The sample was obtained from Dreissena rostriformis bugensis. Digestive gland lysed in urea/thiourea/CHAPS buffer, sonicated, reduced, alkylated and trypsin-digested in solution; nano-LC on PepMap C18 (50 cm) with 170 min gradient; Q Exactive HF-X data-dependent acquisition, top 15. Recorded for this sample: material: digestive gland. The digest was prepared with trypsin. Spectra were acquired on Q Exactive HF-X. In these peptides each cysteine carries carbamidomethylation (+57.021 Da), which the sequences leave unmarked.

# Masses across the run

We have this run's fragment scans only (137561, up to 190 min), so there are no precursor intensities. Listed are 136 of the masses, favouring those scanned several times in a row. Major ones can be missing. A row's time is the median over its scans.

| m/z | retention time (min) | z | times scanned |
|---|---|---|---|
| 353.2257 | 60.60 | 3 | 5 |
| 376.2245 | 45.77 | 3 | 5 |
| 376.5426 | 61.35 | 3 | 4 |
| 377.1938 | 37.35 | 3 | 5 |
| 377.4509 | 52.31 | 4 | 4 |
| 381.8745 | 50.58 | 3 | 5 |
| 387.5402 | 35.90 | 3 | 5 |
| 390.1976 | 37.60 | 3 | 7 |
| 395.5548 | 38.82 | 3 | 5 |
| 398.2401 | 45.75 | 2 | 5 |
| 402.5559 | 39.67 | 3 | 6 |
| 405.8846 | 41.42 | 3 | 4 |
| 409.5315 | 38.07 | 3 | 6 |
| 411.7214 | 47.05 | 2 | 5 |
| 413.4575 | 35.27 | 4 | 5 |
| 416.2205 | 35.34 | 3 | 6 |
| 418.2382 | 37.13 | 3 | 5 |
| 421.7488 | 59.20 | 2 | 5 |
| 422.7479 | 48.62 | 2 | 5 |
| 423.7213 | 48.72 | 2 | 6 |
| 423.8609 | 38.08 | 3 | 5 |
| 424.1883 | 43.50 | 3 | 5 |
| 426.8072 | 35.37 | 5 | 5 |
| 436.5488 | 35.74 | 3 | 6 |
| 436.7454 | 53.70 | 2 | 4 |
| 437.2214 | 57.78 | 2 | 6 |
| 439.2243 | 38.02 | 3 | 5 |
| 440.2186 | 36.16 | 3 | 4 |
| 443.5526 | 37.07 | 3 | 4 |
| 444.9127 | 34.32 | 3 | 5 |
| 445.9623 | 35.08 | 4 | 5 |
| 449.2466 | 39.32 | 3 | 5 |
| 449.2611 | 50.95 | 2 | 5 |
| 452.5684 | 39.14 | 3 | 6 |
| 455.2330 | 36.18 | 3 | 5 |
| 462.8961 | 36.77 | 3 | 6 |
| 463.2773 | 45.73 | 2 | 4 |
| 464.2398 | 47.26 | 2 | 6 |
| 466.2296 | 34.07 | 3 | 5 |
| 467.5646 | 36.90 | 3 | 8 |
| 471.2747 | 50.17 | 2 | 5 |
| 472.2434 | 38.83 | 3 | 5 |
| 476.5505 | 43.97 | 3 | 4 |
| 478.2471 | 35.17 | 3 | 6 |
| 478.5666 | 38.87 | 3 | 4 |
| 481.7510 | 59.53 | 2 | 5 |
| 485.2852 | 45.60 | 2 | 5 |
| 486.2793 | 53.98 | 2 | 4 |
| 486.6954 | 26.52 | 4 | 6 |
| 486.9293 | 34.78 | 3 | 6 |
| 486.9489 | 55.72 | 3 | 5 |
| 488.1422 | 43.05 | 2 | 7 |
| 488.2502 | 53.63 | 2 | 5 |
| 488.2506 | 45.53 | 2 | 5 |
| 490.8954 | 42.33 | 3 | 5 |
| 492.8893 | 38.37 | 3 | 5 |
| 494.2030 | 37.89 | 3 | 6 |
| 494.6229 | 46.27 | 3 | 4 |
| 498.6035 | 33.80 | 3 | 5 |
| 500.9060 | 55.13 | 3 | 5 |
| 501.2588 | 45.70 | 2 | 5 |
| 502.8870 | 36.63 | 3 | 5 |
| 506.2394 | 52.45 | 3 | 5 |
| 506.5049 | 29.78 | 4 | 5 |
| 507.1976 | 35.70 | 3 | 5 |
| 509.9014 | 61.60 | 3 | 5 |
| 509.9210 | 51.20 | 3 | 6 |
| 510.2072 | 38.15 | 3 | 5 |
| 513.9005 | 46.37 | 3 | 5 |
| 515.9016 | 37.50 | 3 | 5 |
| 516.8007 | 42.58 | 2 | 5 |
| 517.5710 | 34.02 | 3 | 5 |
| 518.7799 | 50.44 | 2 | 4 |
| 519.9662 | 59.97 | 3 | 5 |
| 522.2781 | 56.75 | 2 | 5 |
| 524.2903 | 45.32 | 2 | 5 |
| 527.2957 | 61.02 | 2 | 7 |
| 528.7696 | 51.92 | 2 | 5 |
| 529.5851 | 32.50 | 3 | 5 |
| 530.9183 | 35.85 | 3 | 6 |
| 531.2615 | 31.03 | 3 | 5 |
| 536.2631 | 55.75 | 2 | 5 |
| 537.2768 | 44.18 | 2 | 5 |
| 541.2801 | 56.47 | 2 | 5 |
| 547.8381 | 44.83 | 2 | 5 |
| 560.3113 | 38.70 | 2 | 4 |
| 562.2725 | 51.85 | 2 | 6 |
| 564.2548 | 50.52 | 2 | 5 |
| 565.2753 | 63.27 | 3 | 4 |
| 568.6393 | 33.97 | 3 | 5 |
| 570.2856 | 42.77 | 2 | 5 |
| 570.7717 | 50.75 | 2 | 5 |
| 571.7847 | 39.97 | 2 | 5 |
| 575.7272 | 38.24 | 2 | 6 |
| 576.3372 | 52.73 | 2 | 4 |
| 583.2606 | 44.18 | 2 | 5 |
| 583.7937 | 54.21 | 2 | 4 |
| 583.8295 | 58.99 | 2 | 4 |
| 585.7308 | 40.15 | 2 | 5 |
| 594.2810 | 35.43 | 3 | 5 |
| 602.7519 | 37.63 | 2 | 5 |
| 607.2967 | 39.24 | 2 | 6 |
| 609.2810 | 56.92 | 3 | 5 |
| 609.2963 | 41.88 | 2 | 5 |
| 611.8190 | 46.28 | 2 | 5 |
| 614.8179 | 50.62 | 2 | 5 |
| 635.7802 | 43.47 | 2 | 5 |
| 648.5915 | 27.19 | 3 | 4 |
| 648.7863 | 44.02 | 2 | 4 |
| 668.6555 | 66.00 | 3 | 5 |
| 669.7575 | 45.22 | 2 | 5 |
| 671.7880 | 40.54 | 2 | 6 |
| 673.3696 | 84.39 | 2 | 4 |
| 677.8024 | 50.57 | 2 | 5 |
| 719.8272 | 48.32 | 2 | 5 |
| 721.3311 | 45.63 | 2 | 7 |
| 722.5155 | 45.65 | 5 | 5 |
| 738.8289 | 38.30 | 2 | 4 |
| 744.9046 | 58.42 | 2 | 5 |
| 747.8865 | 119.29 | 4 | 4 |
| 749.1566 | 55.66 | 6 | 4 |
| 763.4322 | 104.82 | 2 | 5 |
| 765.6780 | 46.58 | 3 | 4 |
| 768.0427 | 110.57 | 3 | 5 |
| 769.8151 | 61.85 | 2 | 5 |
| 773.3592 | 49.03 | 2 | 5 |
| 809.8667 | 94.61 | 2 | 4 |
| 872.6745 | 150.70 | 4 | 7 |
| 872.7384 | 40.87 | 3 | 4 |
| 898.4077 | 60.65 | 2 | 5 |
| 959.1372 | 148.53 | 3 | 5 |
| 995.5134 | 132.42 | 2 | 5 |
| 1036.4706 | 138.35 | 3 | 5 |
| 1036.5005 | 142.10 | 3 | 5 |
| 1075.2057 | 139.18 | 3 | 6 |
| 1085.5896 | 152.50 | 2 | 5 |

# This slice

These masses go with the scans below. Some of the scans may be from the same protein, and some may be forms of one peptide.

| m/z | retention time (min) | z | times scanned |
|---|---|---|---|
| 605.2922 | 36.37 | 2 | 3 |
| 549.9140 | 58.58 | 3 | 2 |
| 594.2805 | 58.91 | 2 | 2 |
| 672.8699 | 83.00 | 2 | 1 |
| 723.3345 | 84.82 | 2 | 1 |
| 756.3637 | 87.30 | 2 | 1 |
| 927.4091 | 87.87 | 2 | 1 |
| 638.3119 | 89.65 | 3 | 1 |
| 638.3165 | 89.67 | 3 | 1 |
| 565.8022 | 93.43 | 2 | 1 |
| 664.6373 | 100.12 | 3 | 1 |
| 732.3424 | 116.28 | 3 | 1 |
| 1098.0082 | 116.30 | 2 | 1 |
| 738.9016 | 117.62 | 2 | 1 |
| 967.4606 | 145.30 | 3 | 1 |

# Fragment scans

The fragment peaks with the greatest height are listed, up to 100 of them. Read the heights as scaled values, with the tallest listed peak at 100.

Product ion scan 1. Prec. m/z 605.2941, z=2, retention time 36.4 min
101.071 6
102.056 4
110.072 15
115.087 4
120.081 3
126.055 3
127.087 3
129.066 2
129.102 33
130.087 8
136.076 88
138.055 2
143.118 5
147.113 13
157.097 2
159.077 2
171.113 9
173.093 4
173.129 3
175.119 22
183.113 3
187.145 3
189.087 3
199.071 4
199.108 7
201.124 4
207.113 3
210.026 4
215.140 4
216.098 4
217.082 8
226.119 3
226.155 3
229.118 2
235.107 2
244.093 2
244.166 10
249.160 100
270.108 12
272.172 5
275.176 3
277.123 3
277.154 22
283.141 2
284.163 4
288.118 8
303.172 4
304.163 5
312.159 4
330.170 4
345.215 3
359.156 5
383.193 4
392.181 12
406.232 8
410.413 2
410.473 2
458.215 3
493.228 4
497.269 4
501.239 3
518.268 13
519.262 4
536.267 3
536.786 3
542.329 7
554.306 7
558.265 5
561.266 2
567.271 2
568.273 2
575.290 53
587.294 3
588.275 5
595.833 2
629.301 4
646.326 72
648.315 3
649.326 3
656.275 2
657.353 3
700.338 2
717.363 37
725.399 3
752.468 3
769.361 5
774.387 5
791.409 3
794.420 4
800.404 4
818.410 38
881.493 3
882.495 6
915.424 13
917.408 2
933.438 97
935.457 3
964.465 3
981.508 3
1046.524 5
Annotation: 175.119 (y1); 518.268 (y5); 575.290 (y6); 646.326 (y7); 717.363 (y8); 818.410 (y9); 933.438 (y10); 1046.524 (y11); 277.154 (b2); 392.181 (b3); 493.228 (b4); 501.239 (y5-17); 558.265 (y6-17); 629.301 (y7-17); 700.338 (y8-17); 800.404 (y9-18); 915.424 (y10-18); 458.215 (y10-18^2+); 249.160 (a2); 129.066 (int(AG)); 173.093 (int(TA)); 189.087 (int(DT-28)); 199.071 (int(DT-18)); 201.124 (int(ID-28)); 216.098 (int(SQ)); 217.082 (int(DT)); 229.118 (int(ID)); 270.108 (int(DTA-18)); 288.118 (int(DTA)); 359.156 (int(DTAA)); 101.071 (immonium Q); 136.076 (immonium Y)
Putative peptide: YIDTAAGGSQAR (confident)
Source protein: Protein transport protein SEC23 (DPMN_096295, A0A9D4L8G5, Dreissena polymorpha)

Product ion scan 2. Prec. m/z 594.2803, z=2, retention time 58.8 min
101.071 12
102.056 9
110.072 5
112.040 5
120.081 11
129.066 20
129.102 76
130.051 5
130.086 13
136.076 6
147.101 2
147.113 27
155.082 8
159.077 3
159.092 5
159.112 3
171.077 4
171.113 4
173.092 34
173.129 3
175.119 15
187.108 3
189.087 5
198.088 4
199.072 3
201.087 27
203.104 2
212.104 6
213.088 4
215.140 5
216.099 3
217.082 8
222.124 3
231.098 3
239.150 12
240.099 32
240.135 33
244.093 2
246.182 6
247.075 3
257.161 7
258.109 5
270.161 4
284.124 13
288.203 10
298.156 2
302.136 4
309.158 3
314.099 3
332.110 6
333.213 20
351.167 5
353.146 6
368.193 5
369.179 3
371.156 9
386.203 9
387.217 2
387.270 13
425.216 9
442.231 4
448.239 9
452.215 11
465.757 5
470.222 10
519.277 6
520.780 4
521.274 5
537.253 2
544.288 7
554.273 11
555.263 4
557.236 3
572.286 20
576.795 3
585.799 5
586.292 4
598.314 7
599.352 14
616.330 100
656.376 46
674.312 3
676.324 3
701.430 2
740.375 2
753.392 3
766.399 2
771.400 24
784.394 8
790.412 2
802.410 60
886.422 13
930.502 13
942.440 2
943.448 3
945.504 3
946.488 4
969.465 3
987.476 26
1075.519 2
Annotation: 175.119 (y1); 288.203 (y2); 387.270 (y3); 599.352 (y5); 656.376 (y6); 771.400 (y7); 386.203 (y7^2+); 886.422 (y8); 987.476 (y9); 201.087 (b2); 302.136 (b3); 753.392 (y7-18); 969.465 (y9-18); 284.124 (b3-18); 173.092 (a2); 314.099 (int(TDD-18)); 332.110 (int(TDD)); 369.179 (int(GPDV)); 102.056 (immonium E)
Putative peptide: AETDDGPDVLR (confident)
Source protein: Protein transport protein SEC23 (DPMN_096295, A0A9D4L8G5, Dreissena polymorpha)

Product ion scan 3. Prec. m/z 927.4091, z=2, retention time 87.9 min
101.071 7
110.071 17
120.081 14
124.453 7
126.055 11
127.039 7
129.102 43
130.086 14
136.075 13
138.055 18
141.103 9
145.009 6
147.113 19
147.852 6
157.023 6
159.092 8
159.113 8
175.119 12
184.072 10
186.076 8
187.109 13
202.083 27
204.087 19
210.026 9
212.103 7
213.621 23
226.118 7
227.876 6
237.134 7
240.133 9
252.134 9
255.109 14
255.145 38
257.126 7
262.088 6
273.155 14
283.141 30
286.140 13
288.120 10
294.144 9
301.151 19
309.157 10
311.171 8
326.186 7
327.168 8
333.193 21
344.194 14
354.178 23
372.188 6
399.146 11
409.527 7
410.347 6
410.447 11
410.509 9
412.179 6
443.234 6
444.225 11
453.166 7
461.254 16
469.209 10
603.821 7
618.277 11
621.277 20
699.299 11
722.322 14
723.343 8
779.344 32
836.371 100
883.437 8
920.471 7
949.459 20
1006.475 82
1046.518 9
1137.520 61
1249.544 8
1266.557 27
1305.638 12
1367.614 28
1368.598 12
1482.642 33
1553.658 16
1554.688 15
Annotation: 147.113 (y1); 333.193 (y2); 461.254 (y3); 621.277 (y4); 722.322 (y5); 779.344 (y6); 836.371 (y7); 949.459 (y8); 1006.475 (y9); 1137.520 (y10); 1266.557 (y11); 1367.614 (y12); 1482.642 (y13); 1553.658 (y14); 202.083 (b3); 301.151 (b4); 372.188 (b5); 129.102 (y1-18); 130.086 (y1-17); 444.225 (y3-17); 1249.544 (y11-17); 184.072 (b3-18); 283.141 (b4-18); 354.178 (b5-18); 469.209 (b6-18); 699.299 (b8-18); 273.155 (a4); 344.194 (a5); 159.113 (int(SV-28)); 187.109 (int(SV)); 262.088 (int(TC)); 286.140 (int(VAD)); 288.120 (int(ADT)); 101.071 (immonium Q); 159.092 (immonium W)
Putative peptide: GGSVADTEMGLGGTCQWK (confident)
Source protein: Protein transport protein SEC23 (DPMN_096295, A0A9D4L8G5, Dreissena polymorpha)

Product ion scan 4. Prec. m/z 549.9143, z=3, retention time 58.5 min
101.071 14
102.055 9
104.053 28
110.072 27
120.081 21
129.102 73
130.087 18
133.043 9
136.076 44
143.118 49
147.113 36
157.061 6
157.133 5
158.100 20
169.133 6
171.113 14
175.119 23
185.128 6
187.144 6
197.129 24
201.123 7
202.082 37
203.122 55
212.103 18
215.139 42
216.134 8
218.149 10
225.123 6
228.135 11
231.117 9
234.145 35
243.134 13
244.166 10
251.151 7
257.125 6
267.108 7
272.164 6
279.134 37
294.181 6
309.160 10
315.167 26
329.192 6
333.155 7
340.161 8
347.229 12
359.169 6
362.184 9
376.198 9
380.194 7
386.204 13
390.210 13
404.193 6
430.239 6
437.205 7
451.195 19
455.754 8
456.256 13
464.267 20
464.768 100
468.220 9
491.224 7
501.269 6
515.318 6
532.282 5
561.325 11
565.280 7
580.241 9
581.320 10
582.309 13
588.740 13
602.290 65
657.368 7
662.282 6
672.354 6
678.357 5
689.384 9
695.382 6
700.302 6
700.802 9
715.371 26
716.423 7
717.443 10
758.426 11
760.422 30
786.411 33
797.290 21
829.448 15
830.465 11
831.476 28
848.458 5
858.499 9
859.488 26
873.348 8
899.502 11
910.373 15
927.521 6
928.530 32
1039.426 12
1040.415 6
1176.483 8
Annotation: 147.113 (y1); 234.145 (y2); 451.195 (y4); 580.241 (y5); 797.290 (y7); 910.373 (y8); 1039.426 (y9); 1176.483 (y10); 588.740 (y10^2+); 231.117 (b2); 359.169 (b3); 129.102 (y1-18); 130.087 (y1-17); 216.134 (y2-18); 700.302 (y12-18^2+); 700.802 (y12-17^2+); 203.122 (a2); 362.184 (int(LHE-18)); 380.194 (int(LHE)); 101.071 (immonium Q); 102.055 (immonium E); 104.053 (immonium M); 110.072 (immonium H); 133.043 (immonium C(cam))
Putative peptide: MVQLHELGCEGCSK (confident)
Source protein: Protein transport protein SEC23 (DPMN_096295, A0A9D4L8G5, Dreissena polymorpha)

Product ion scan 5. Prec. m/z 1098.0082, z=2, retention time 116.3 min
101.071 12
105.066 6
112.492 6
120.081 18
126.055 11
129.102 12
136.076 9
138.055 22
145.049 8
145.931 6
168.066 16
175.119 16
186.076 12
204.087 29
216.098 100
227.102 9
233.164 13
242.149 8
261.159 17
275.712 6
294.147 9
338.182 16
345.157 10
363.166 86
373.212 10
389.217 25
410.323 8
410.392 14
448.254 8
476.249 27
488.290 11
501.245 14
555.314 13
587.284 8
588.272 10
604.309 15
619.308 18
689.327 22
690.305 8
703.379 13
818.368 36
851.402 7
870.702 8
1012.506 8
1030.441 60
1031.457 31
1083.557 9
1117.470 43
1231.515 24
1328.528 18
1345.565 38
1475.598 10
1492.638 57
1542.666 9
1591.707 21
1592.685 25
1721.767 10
Annotation: 175.119 (y1); 338.182 (y2); 501.245 (y3); 588.272 (y4); 689.327 (y5); 818.368 (y6); 1030.441 (y8); 1117.470 (y9); 1231.515 (y10); 1345.565 (y11); 1492.638 (y12); 1591.707 (y13); 216.098 (b2); 363.166 (b3); 476.249 (b4); 604.309 (b5); 703.379 (b6); 1328.528 (y11-17); 1475.598 (y12-17); 345.157 (b3-18); 587.284 (b5-17); 448.254 (a4); 233.164 (int(FL-28)); 242.149 (int(LQ)); 261.159 (int(FL)); 389.217 (int(QFL)); 488.290 (int(FLQV)); 101.071 (immonium Q); 120.081 (immonium F); 136.076 (immonium Y)
Putative peptide: SQFLQVFNNSPDETSYYR (confident)
Source protein: Protein transport protein SEC23 (DPMN_096295, A0A9D4L8G5, Dreissena polymorpha)

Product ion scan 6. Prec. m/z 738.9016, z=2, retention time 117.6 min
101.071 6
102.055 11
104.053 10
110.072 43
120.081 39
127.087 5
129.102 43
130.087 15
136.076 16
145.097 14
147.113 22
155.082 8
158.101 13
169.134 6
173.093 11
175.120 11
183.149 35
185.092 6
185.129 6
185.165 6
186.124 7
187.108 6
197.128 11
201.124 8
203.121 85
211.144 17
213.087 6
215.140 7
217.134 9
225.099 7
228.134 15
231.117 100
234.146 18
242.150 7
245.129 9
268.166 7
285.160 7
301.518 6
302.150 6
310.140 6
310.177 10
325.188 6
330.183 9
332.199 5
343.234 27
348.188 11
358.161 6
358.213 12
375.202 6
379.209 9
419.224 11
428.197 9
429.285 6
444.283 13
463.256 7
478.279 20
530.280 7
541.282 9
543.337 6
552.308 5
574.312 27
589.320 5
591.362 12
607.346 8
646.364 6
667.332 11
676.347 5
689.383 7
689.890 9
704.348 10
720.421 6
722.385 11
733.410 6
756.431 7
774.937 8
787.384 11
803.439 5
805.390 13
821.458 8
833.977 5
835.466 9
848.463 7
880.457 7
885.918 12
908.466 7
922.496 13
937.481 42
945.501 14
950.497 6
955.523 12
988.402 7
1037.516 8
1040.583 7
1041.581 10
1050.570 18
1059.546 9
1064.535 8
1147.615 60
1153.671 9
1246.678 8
Annotation: 147.113 (y1); 343.234 (y3); 444.283 (y4); 607.346 (y5); 720.421 (y6); 880.457 (y7); 937.481 (y8); 1050.570 (y9); 1147.615 (y10); 574.312 (y10^2+); 1246.678 (y11); 231.117 (b2); 330.183 (b3); 129.102 (y1-18); 130.087 (y1-17); 203.121 (a2); 268.166 (int(PLG)); 428.197 (int(PLGC)); 541.282 (int(PLGCL)); 704.348 (int(PLGCLY)); 104.053 (immonium M); 136.076 (immonium Y)
Putative peptide: MVVPLGCLYTPVK (confident)
Source protein: Protein transport protein SEC23 (DPMN_096295, A0A9D4L8G5, Dreissena polymorpha)
Likely also present: KGPFLNVLNGIHSLGFVANSK, charge 3, m/z 738.08; its peaks: 186.124 (b2); 234.146 (y2); 348.188 (y3); 419.224 (y4); 722.385 (y7); 835.466 (y8); 922.496 (y9); 1040.583 (b10); 1153.671 (b11)

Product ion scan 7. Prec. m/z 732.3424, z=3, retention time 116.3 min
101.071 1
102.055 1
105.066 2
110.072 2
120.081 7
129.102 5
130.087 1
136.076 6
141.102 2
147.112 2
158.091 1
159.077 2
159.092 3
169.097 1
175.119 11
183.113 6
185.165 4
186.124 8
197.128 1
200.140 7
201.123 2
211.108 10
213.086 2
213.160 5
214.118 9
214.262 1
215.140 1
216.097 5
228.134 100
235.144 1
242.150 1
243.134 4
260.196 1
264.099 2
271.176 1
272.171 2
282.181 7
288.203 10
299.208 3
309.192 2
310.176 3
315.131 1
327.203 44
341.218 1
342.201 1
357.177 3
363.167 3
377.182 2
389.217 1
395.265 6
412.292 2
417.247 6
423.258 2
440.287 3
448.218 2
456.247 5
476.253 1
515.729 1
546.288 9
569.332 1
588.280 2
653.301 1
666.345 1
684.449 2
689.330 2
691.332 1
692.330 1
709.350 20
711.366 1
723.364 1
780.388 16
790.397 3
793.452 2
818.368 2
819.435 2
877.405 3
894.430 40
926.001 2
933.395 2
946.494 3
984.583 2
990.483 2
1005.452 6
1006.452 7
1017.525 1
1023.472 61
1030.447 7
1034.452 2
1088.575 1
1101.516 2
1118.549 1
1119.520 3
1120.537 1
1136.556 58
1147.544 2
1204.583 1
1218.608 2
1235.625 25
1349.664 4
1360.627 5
The same neutral mass as scan 5, at another charge and at about the same time. The peaks in common include that scan's b2, b3, b4, y1, y4, y5, y6 and y8.
Annotation: 175.119 (y1); 588.280 (y4); 689.330 (y5); 818.368 (y6); 933.395 (y7); 1030.447 (y8); 515.729 (y8^2+); 216.097 (b2); 363.167 (b3); 476.253 (b4); 158.091 (y1-17); 1147.544 (b10-18); 1360.627 (b12-17); 101.071 (immonium Q); 102.055 (immonium E); 120.081 (immonium F); 136.076 (immonium Y)
Putative peptide: SQFLQVFNNSPDETSYYR (fairly confident)
Source protein: Protein transport protein SEC23 (DPMN_096295, A0A9D4L8G5, Dreissena polymorpha)

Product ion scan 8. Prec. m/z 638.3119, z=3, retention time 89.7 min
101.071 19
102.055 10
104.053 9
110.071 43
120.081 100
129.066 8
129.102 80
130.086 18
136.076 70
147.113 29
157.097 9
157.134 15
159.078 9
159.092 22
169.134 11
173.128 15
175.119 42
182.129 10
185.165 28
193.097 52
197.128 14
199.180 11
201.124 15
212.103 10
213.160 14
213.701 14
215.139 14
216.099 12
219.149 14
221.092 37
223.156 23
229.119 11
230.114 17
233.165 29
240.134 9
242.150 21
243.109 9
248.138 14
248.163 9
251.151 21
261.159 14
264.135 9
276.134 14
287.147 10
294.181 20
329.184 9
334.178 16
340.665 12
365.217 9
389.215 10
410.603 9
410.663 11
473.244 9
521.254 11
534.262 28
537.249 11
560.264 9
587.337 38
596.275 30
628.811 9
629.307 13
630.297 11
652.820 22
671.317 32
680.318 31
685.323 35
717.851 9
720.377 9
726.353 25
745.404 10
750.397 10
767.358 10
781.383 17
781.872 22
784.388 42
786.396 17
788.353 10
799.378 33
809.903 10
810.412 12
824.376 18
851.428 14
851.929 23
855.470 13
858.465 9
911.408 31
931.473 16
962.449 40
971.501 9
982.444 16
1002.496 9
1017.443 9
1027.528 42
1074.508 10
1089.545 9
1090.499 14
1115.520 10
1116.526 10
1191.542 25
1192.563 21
Annotation: 175.119 (y1); 534.262 (y5); 671.317 (y6); 799.378 (y7); 962.449 (y8); 1090.499 (y9); 1191.542 (y10); 596.275 (y10^2+); 652.820 (y11^2+); 726.353 (y12^2+); 221.092 (b2); 334.178 (b3); 537.249 (y9-17^2+); 717.851 (y12-17^2+); 781.872 (y13-17^2+); 193.097 (a2); 389.215 (int(IQF)); 101.071 (immonium Q); 110.071 (immonium H); 120.081 (immonium F); 136.076 (immonium Y)
Putative peptide: GYIQFITQYQHSSGQR (confident)
Source protein: Protein transport protein SEC23 (DPMN_096295, A0A9D4L8G5, Dreissena polymorpha)

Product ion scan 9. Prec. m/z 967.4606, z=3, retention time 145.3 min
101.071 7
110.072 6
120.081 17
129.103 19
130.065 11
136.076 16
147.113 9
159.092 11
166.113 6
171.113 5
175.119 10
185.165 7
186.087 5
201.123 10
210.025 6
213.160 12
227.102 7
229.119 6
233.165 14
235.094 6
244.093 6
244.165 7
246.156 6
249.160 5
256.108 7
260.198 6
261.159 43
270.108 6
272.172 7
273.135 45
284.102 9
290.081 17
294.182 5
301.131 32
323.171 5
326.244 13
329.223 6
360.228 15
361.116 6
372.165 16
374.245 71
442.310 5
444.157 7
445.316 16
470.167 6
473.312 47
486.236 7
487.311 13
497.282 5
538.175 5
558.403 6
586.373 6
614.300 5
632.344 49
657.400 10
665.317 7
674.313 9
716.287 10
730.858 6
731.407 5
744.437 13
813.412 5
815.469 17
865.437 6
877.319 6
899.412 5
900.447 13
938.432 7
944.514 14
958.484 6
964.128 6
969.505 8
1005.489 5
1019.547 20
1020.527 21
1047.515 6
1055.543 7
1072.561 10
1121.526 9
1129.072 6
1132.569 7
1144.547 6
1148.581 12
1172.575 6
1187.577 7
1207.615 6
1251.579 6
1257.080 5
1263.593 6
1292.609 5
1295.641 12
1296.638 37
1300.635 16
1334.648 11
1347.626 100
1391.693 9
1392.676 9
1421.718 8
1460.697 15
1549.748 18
Annotation: 175.119 (y1); 246.156 (y2); 586.373 (y5); 657.400 (y6); 744.437 (y7); 815.469 (y8); 944.514 (y9); 1072.561 (y10); 1334.648 (y12); 1391.693 (y13); 1549.748 (y15); 900.447 (y17^2+); 1207.615 (y23^2+); 1300.635 (y25^2+); 301.131 (b2); 372.165 (b3); 1055.543 (y10-17); 284.102 (b2-17); 470.167 (b4-17); 273.135 (a2); 101.071 (immonium Q); 110.072 (immonium H); 120.081 (immonium F); 159.092 (immonium W)
Putative peptide: NWADASTNIQHISAGFDQEASAVLQAR (fairly confident)
Source protein: Protein transport protein SEC23 (DPMN_096295, A0A9D4L8G5, Dreissena polymorpha)

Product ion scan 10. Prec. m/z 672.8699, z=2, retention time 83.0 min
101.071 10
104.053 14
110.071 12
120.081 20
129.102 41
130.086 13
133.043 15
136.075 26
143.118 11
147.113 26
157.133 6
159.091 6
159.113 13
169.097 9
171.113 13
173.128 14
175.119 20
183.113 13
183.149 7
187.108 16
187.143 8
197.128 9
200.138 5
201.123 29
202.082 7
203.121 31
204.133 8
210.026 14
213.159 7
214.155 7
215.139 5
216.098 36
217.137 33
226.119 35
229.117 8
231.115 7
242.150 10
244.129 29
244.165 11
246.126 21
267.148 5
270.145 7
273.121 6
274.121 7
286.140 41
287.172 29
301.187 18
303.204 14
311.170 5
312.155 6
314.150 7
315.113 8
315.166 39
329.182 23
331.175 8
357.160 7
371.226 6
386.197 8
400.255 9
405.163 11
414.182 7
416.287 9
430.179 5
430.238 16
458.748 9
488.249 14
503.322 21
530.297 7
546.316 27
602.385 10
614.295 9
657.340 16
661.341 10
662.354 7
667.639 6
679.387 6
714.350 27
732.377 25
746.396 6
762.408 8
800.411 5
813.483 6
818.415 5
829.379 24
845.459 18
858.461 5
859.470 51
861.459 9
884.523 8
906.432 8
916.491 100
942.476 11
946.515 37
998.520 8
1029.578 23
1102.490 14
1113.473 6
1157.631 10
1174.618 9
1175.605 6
Annotation: 147.113 (y1); 303.204 (y3); 416.287 (y4); 503.322 (y5); 602.385 (y6); 762.408 (y7); 859.470 (y8); 430.238 (y8^2+); 916.491 (y9); 458.748 (y9^2+); 1029.578 (y10); 1157.631 (y12); 187.108 (b2); 244.129 (b3); 315.166 (b4); 129.102 (y1-18); 130.086 (y1-17); 169.097 (b2-18); 226.119 (b3-18); 159.113 (a2); 287.172 (a4); 216.098 (int(SGA)); 242.150 (int(GAI)); 315.113 (int(GPC)); 329.182 (int(SGAI)); 357.160 (int(PCV)); 414.182 (int(GPCV)); 614.295 (int(PCVSLG)); 133.043 (immonium C(cam))
Putative peptide: VSGAIGPCVSLGVK picked at isotope +1 (confident)
Source protein: Protein transport protein SEC23 (DPMN_096295, A0A9D4L8G5, Dreissena polymorpha)

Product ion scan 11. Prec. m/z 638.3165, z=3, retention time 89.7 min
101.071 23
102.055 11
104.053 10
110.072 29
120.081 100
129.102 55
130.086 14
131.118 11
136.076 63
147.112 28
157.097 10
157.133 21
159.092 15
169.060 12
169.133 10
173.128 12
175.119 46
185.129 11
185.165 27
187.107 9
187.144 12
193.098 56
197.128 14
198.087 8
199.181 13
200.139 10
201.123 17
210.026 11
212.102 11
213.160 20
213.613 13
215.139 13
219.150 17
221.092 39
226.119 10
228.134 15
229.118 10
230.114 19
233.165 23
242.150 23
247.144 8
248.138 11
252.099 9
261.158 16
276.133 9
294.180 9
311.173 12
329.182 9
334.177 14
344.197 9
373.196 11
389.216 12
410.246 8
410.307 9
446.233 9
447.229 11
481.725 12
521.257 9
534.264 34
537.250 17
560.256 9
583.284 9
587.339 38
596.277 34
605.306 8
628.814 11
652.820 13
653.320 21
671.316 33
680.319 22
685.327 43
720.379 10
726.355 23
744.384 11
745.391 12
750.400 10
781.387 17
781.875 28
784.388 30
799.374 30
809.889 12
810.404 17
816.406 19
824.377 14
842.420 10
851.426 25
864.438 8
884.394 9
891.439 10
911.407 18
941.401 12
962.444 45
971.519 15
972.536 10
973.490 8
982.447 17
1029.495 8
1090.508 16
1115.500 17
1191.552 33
Same precursor as scan 8 and at about the same time. The peaks in common include scan 8's y6, y7, y8, y9, y10, y10^2+, y11^2+ and y12^2+.
Annotation: 175.119 (y1); 447.229 (y4); 534.264 (y5); 671.316 (y6); 799.374 (y7); 962.444 (y8); 481.725 (y8^2+); 1090.508 (y9); 1191.552 (y10); 596.277 (y10^2+); 652.820 (y11^2+); 726.355 (y12^2+); 221.092 (b2); 334.177 (b3); 653.320 (y6-18); 781.387 (y13-18^2+); 781.875 (y13-17^2+); 193.098 (a2); 389.216 (int(IQF)); 101.071 (immonium Q); 110.072 (immonium H); 120.081 (immonium F); 136.076 (immonium Y)
Putative peptide: GYIQFITQYQHSSGQR (confident)
Source protein: Protein transport protein SEC23 (DPMN_096295, A0A9D4L8G5, Dreissena polymorpha)

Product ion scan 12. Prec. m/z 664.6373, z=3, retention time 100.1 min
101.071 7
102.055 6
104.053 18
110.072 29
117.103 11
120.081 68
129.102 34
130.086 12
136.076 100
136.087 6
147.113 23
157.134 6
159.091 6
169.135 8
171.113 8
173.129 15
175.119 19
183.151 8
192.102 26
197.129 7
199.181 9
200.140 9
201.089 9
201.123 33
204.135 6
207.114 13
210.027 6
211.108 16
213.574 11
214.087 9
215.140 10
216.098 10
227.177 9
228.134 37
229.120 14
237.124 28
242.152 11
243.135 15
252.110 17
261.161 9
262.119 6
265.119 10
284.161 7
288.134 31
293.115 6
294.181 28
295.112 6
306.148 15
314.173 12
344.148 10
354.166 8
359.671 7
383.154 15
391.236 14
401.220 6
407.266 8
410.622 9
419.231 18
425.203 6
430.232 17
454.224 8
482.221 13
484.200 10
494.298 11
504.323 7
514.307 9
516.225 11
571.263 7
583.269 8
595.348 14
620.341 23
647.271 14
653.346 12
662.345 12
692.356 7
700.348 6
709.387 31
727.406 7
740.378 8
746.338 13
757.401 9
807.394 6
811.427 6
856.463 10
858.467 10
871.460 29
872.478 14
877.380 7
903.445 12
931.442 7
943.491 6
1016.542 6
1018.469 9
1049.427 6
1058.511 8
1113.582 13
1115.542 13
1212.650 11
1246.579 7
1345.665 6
Annotation: 147.113 (y1); 294.181 (y2); 407.266 (y3); 204.135 (y3^2+); 494.298 (y4); 595.348 (y5); 709.387 (y6); 856.463 (y7); 943.491 (y8); 1058.511 (y9); 1115.542 (y10); 1246.579 (y11); 1345.665 (y12); 265.119 (b2); 516.225 (b5); 647.271 (b6); 746.338 (b7); 877.380 (b8); 1049.427 (b10); 129.102 (y1-18); 130.086 (y1-17); 692.356 (y6-17); 237.124 (a2); 216.098 (int(TGG)); 252.110 (int(GGH)); 383.154 (int(GGHM)); 104.053 (immonium M); 110.072 (immonium H); 120.081 (immonium F); 136.076 (immonium Y)
Putative peptide: YTGGHMVMGDSFNTSLFK (confident)
Source protein: Protein transport protein SEC23 (DPMN_096295, A0A9D4L8G5, Dreissena polymorpha)

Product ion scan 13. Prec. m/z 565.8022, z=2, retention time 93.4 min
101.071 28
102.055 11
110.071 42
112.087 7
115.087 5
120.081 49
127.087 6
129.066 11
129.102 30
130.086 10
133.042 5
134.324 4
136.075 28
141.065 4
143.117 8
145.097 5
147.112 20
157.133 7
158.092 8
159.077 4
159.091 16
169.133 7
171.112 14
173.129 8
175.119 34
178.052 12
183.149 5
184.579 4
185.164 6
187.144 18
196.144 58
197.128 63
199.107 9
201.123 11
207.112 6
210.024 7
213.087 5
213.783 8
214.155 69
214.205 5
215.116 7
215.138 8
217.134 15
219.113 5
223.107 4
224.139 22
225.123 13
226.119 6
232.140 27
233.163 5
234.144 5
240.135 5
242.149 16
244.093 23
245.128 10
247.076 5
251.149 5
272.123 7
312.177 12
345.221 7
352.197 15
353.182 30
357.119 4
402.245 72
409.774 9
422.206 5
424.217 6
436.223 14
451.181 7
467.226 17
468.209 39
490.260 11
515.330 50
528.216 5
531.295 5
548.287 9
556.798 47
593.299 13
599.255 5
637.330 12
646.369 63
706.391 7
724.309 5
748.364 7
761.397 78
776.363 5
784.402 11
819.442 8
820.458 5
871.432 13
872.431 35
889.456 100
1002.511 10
Annotation: 175.119 (y1); 232.140 (y2); 345.221 (y3); 402.245 (y4); 515.330 (y5); 646.369 (y6); 761.397 (y7); 889.456 (y8); 242.149 (b2); 158.092 (y1-17); 215.116 (y2-17); 872.431 (y8-17); 436.223 (y8-18^2+); 224.139 (b2-18); 225.123 (b2-17); 352.197 (b3-18); 353.182 (b3-17); 467.226 (b4-18); 468.209 (b4-17); 101.071 (a1); 214.155 (a2); 556.798 (precursor-18^2+); 143.117 (int(LG-28)); 171.112 (int(LG)); 244.093 (int(QD)); 247.076 (int(DM)); 112.087 (immonium R-17)
Putative peptide: QIQDMLGIGR (confident)
Source protein: Protein transport protein SEC23 (DPMN_096295, A0A9D4L8G5, Dreissena polymorpha)

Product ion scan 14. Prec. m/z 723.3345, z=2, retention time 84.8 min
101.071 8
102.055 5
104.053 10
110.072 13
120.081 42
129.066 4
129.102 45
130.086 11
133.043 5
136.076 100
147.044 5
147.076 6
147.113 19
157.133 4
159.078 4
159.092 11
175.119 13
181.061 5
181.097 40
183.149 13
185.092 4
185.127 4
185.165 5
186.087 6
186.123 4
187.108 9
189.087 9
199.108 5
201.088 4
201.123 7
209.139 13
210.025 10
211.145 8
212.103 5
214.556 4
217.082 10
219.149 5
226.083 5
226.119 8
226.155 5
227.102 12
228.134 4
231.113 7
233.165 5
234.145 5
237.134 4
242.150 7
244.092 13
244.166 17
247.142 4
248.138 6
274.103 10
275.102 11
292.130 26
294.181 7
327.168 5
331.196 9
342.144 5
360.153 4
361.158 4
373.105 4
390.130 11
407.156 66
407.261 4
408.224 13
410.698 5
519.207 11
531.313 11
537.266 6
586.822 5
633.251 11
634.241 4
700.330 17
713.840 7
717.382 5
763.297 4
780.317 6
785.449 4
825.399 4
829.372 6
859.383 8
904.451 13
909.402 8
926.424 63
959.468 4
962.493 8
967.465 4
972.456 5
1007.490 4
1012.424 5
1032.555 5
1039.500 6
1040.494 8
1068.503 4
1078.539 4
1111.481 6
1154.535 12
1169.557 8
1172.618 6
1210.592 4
Annotation: 147.113 (y1); 294.181 (y2); 408.224 (y3); 537.266 (y4); 700.330 (y5); 829.372 (y6); 926.424 (y7); 1039.500 (y8); 1154.535 (y9); 292.130 (b2); 407.156 (b3); 909.402 (b7); 129.102 (y1-18); 130.086 (y1-17); 275.102 (b2-17); 390.130 (b3-17); 183.149 (int(LP-28)); 199.108 (int(PE-28)); 211.145 (int(LP)); 227.102 (int(PE)); 244.092 (int(QD)); 519.207 (int(PEYE)); 633.251 (int(PEYEN)); 780.317 (int(PEYENF)); 101.071 (immonium Q); 102.055 (immonium E); 120.081 (immonium F); 136.076 (immonium Y); 1040.494 (y8 iso1)
Putative peptide: YQDLPEYENFK (confident)
Source protein: Protein transport protein SEC23 (DPMN_096295, A0A9D4L8G5, Dreissena polymorpha)

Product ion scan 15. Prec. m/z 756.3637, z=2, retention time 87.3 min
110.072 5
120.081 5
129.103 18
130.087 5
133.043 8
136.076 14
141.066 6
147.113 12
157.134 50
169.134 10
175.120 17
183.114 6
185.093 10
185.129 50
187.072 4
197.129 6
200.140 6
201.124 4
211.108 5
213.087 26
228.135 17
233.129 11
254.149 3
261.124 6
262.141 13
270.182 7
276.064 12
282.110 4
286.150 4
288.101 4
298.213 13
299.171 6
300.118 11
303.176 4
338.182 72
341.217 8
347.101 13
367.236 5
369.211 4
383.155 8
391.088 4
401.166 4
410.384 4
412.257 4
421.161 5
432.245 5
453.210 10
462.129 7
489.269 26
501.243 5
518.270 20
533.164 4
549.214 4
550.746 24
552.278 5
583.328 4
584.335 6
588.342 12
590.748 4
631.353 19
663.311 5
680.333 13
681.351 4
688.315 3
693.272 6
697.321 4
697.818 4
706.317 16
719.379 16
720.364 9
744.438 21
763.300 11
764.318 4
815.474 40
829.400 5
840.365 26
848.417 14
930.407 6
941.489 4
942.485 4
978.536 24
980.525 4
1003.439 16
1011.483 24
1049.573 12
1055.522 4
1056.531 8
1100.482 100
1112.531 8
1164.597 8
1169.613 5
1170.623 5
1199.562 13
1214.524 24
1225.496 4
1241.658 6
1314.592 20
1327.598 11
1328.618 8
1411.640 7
Annotation: 175.120 (y1); 338.182 (y2); 453.210 (y3); 552.278 (y4); 680.333 (y5); 840.365 (y6); 1003.439 (y7); 1100.482 (y8); 550.746 (y8^2+); 1214.524 (y9); 1327.598 (y10); 185.129 (b2); 298.213 (b3); 412.257 (b4); 663.311 (y5-17); 157.134 (a2); 341.217 (int(ILN)); 549.214 (int(PYCQ)); 133.043 (immonium C(cam)); 136.076 (immonium Y)
Putative peptide: AILNPYCQVDYR (fairly confident)
Source protein: Protein transport protein SEC23 (DPMN_096295, A0A9D4L8G5, Dreissena polymorpha)
Likely also present: VPDSTYEMVGGLDK, charge 2, m/z 755.85; its peaks: 147.113 (y1); 197.129 (b2); 262.141 (y2); 432.245 (y4); 489.269 (y5); 719.379 (y7); 848.417 (y8); 1011.483 (y9); 1112.531 (y10); 1199.562 (y11); 1314.592 (y12); 1411.640 (y13)

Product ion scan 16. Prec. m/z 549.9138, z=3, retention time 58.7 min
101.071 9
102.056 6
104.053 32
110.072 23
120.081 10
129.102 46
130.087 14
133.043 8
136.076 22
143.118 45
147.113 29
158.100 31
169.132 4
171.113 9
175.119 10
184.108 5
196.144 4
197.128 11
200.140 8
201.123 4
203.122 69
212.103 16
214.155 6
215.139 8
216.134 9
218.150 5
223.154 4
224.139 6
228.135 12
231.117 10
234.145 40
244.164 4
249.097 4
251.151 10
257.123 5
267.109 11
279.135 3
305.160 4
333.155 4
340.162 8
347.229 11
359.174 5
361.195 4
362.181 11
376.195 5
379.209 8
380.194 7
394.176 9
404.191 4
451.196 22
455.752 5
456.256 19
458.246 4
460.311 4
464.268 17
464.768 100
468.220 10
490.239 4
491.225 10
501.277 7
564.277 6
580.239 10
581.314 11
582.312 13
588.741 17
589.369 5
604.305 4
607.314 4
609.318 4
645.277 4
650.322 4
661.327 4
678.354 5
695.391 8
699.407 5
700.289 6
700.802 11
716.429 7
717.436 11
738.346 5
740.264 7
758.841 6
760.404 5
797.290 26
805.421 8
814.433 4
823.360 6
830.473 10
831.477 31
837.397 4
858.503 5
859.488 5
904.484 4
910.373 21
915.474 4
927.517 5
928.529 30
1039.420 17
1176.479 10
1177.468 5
Same precursor as scan 4 and at about the same time. Shared peaks include that scan's y2, y4, y5, y7, y8, y9, y10 and y10^2+.
Annotation: 147.113 (y1); 234.145 (y2); 394.176 (y3); 451.196 (y4); 580.239 (y5); 740.264 (y6); 797.290 (y7); 910.373 (y8); 1039.420 (y9); 1176.479 (y10); 588.741 (y10^2+); 645.277 (y11^2+); 758.841 (y13^2+); 231.117 (b2); 359.174 (b3); 609.318 (b5); 305.160 (b5^2+); 738.346 (b6); 129.102 (y1-18); 130.087 (y1-17); 216.134 (y2-18); 700.802 (y12-17^2+); 203.122 (a2); 362.181 (int(LHE-18)); 379.209 (int(QLH)); 380.194 (int(LHE)); 101.071 (immonium Q); 102.056 (immonium E); 104.053 (immonium M); 110.072 (immonium H); 133.043 (immonium C(cam))
Putative peptide: MVQLHELGCEGCSK (confident)
Source protein: Protein transport protein SEC23 (DPMN_096295, A0A9D4L8G5, Dreissena polymorpha)

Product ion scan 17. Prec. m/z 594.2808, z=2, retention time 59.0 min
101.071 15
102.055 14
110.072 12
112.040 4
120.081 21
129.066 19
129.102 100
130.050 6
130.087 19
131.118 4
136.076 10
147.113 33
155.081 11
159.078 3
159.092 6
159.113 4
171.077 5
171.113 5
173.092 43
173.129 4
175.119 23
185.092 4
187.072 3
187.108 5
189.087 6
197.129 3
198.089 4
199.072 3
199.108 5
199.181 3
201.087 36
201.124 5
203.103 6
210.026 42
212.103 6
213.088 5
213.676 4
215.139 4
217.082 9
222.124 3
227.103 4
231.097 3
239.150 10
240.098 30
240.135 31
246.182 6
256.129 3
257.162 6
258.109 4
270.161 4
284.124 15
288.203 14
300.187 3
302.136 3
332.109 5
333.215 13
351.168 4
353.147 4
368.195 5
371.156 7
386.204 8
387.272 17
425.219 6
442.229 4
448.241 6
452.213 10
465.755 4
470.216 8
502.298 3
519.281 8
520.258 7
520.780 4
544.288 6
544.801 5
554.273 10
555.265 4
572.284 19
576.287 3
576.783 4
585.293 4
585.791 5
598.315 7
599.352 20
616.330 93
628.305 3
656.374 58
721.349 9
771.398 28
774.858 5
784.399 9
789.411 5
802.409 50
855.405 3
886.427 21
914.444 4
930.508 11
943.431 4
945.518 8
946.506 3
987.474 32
The same precursor as scan 2 and at about the same time. The peaks in common include scan 2's y2, y3, y5, y6, y7, y7^2+, y8 and y9.
Annotation: 175.119 (y1); 288.203 (y2); 387.272 (y3); 502.298 (y4); 599.352 (y5); 656.374 (y6); 771.398 (y7); 386.204 (y7^2+); 886.427 (y8); 987.474 (y9); 201.087 (b2); 302.136 (b3); 284.124 (b3-18); 173.092 (a2); 332.109 (int(TDD)); 102.055 (immonium E)
Putative peptide: AETDDGPDVLR (confident)
Source protein: Protein transport protein SEC23 (DPMN_096295, A0A9D4L8G5, Dreissena polymorpha)

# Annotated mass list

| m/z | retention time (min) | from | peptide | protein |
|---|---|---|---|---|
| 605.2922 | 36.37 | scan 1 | YIDTAAGGSQAR | Protein transport protein SEC23 (A0A9D4L8G5) |
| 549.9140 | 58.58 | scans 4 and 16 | MVQLHELGCEGCSK | Protein transport protein SEC23 (A0A9D4L8G5) |
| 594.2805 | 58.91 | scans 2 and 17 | AETDDGPDVLR | Protein transport protein SEC23 (A0A9D4L8G5) |
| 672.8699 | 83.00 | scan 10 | VSGAIGPCVSLGVK picked at isotope +1 | Protein transport protein SEC23 (A0A9D4L8G5) |
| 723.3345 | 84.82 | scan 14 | YQDLPEYENFK | Protein transport protein SEC23 (A0A9D4L8G5) |
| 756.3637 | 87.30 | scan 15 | AILNPYCQVDYR | Protein transport protein SEC23 (A0A9D4L8G5) |
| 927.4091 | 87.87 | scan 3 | GGSVADTEMGLGGTCQWK | Protein transport protein SEC23 (A0A9D4L8G5) |
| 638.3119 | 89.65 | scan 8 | GYIQFITQYQHSSGQR | Protein transport protein SEC23 (A0A9D4L8G5) |
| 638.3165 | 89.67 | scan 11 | GYIQFITQYQHSSGQR | Protein transport protein SEC23 (A0A9D4L8G5) |
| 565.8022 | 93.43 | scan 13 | QIQDMLGIGR | Protein transport protein SEC23 (A0A9D4L8G5) |
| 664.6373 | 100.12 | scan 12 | YTGGHMVMGDSFNTSLFK | Protein transport protein SEC23 (A0A9D4L8G5) |
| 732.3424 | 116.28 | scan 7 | SQFLQVFNNSPDETSYYR | Protein transport protein SEC23 (A0A9D4L8G5) |
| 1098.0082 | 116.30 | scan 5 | SQFLQVFNNSPDETSYYR | Protein transport protein SEC23 (A0A9D4L8G5) |
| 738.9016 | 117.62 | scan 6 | MVVPLGCLYTPVK | Protein transport protein SEC23 (A0A9D4L8G5) |
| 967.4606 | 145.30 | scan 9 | NWADASTNIQHISAGFDQEASAVLQAR | Protein transport protein SEC23 (A0A9D4L8G5) |

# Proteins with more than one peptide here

- Scans 1, 2, 3, 4, 5, 6, 7, 8, 9, 10, 11, 12, 13, 14, 15, 16 and 17: 13 peptides of Protein transport protein SEC23 (DPMN_096295, A0A9D4L8G5, Dreissena polymorpha). These scans cover residues 34-46, 68-79, 172-185, 199-208, 368-385, 418-449, 479-494, 504-530, 536-546, 589-606, 674-684 and 707-718 of its 767 residues.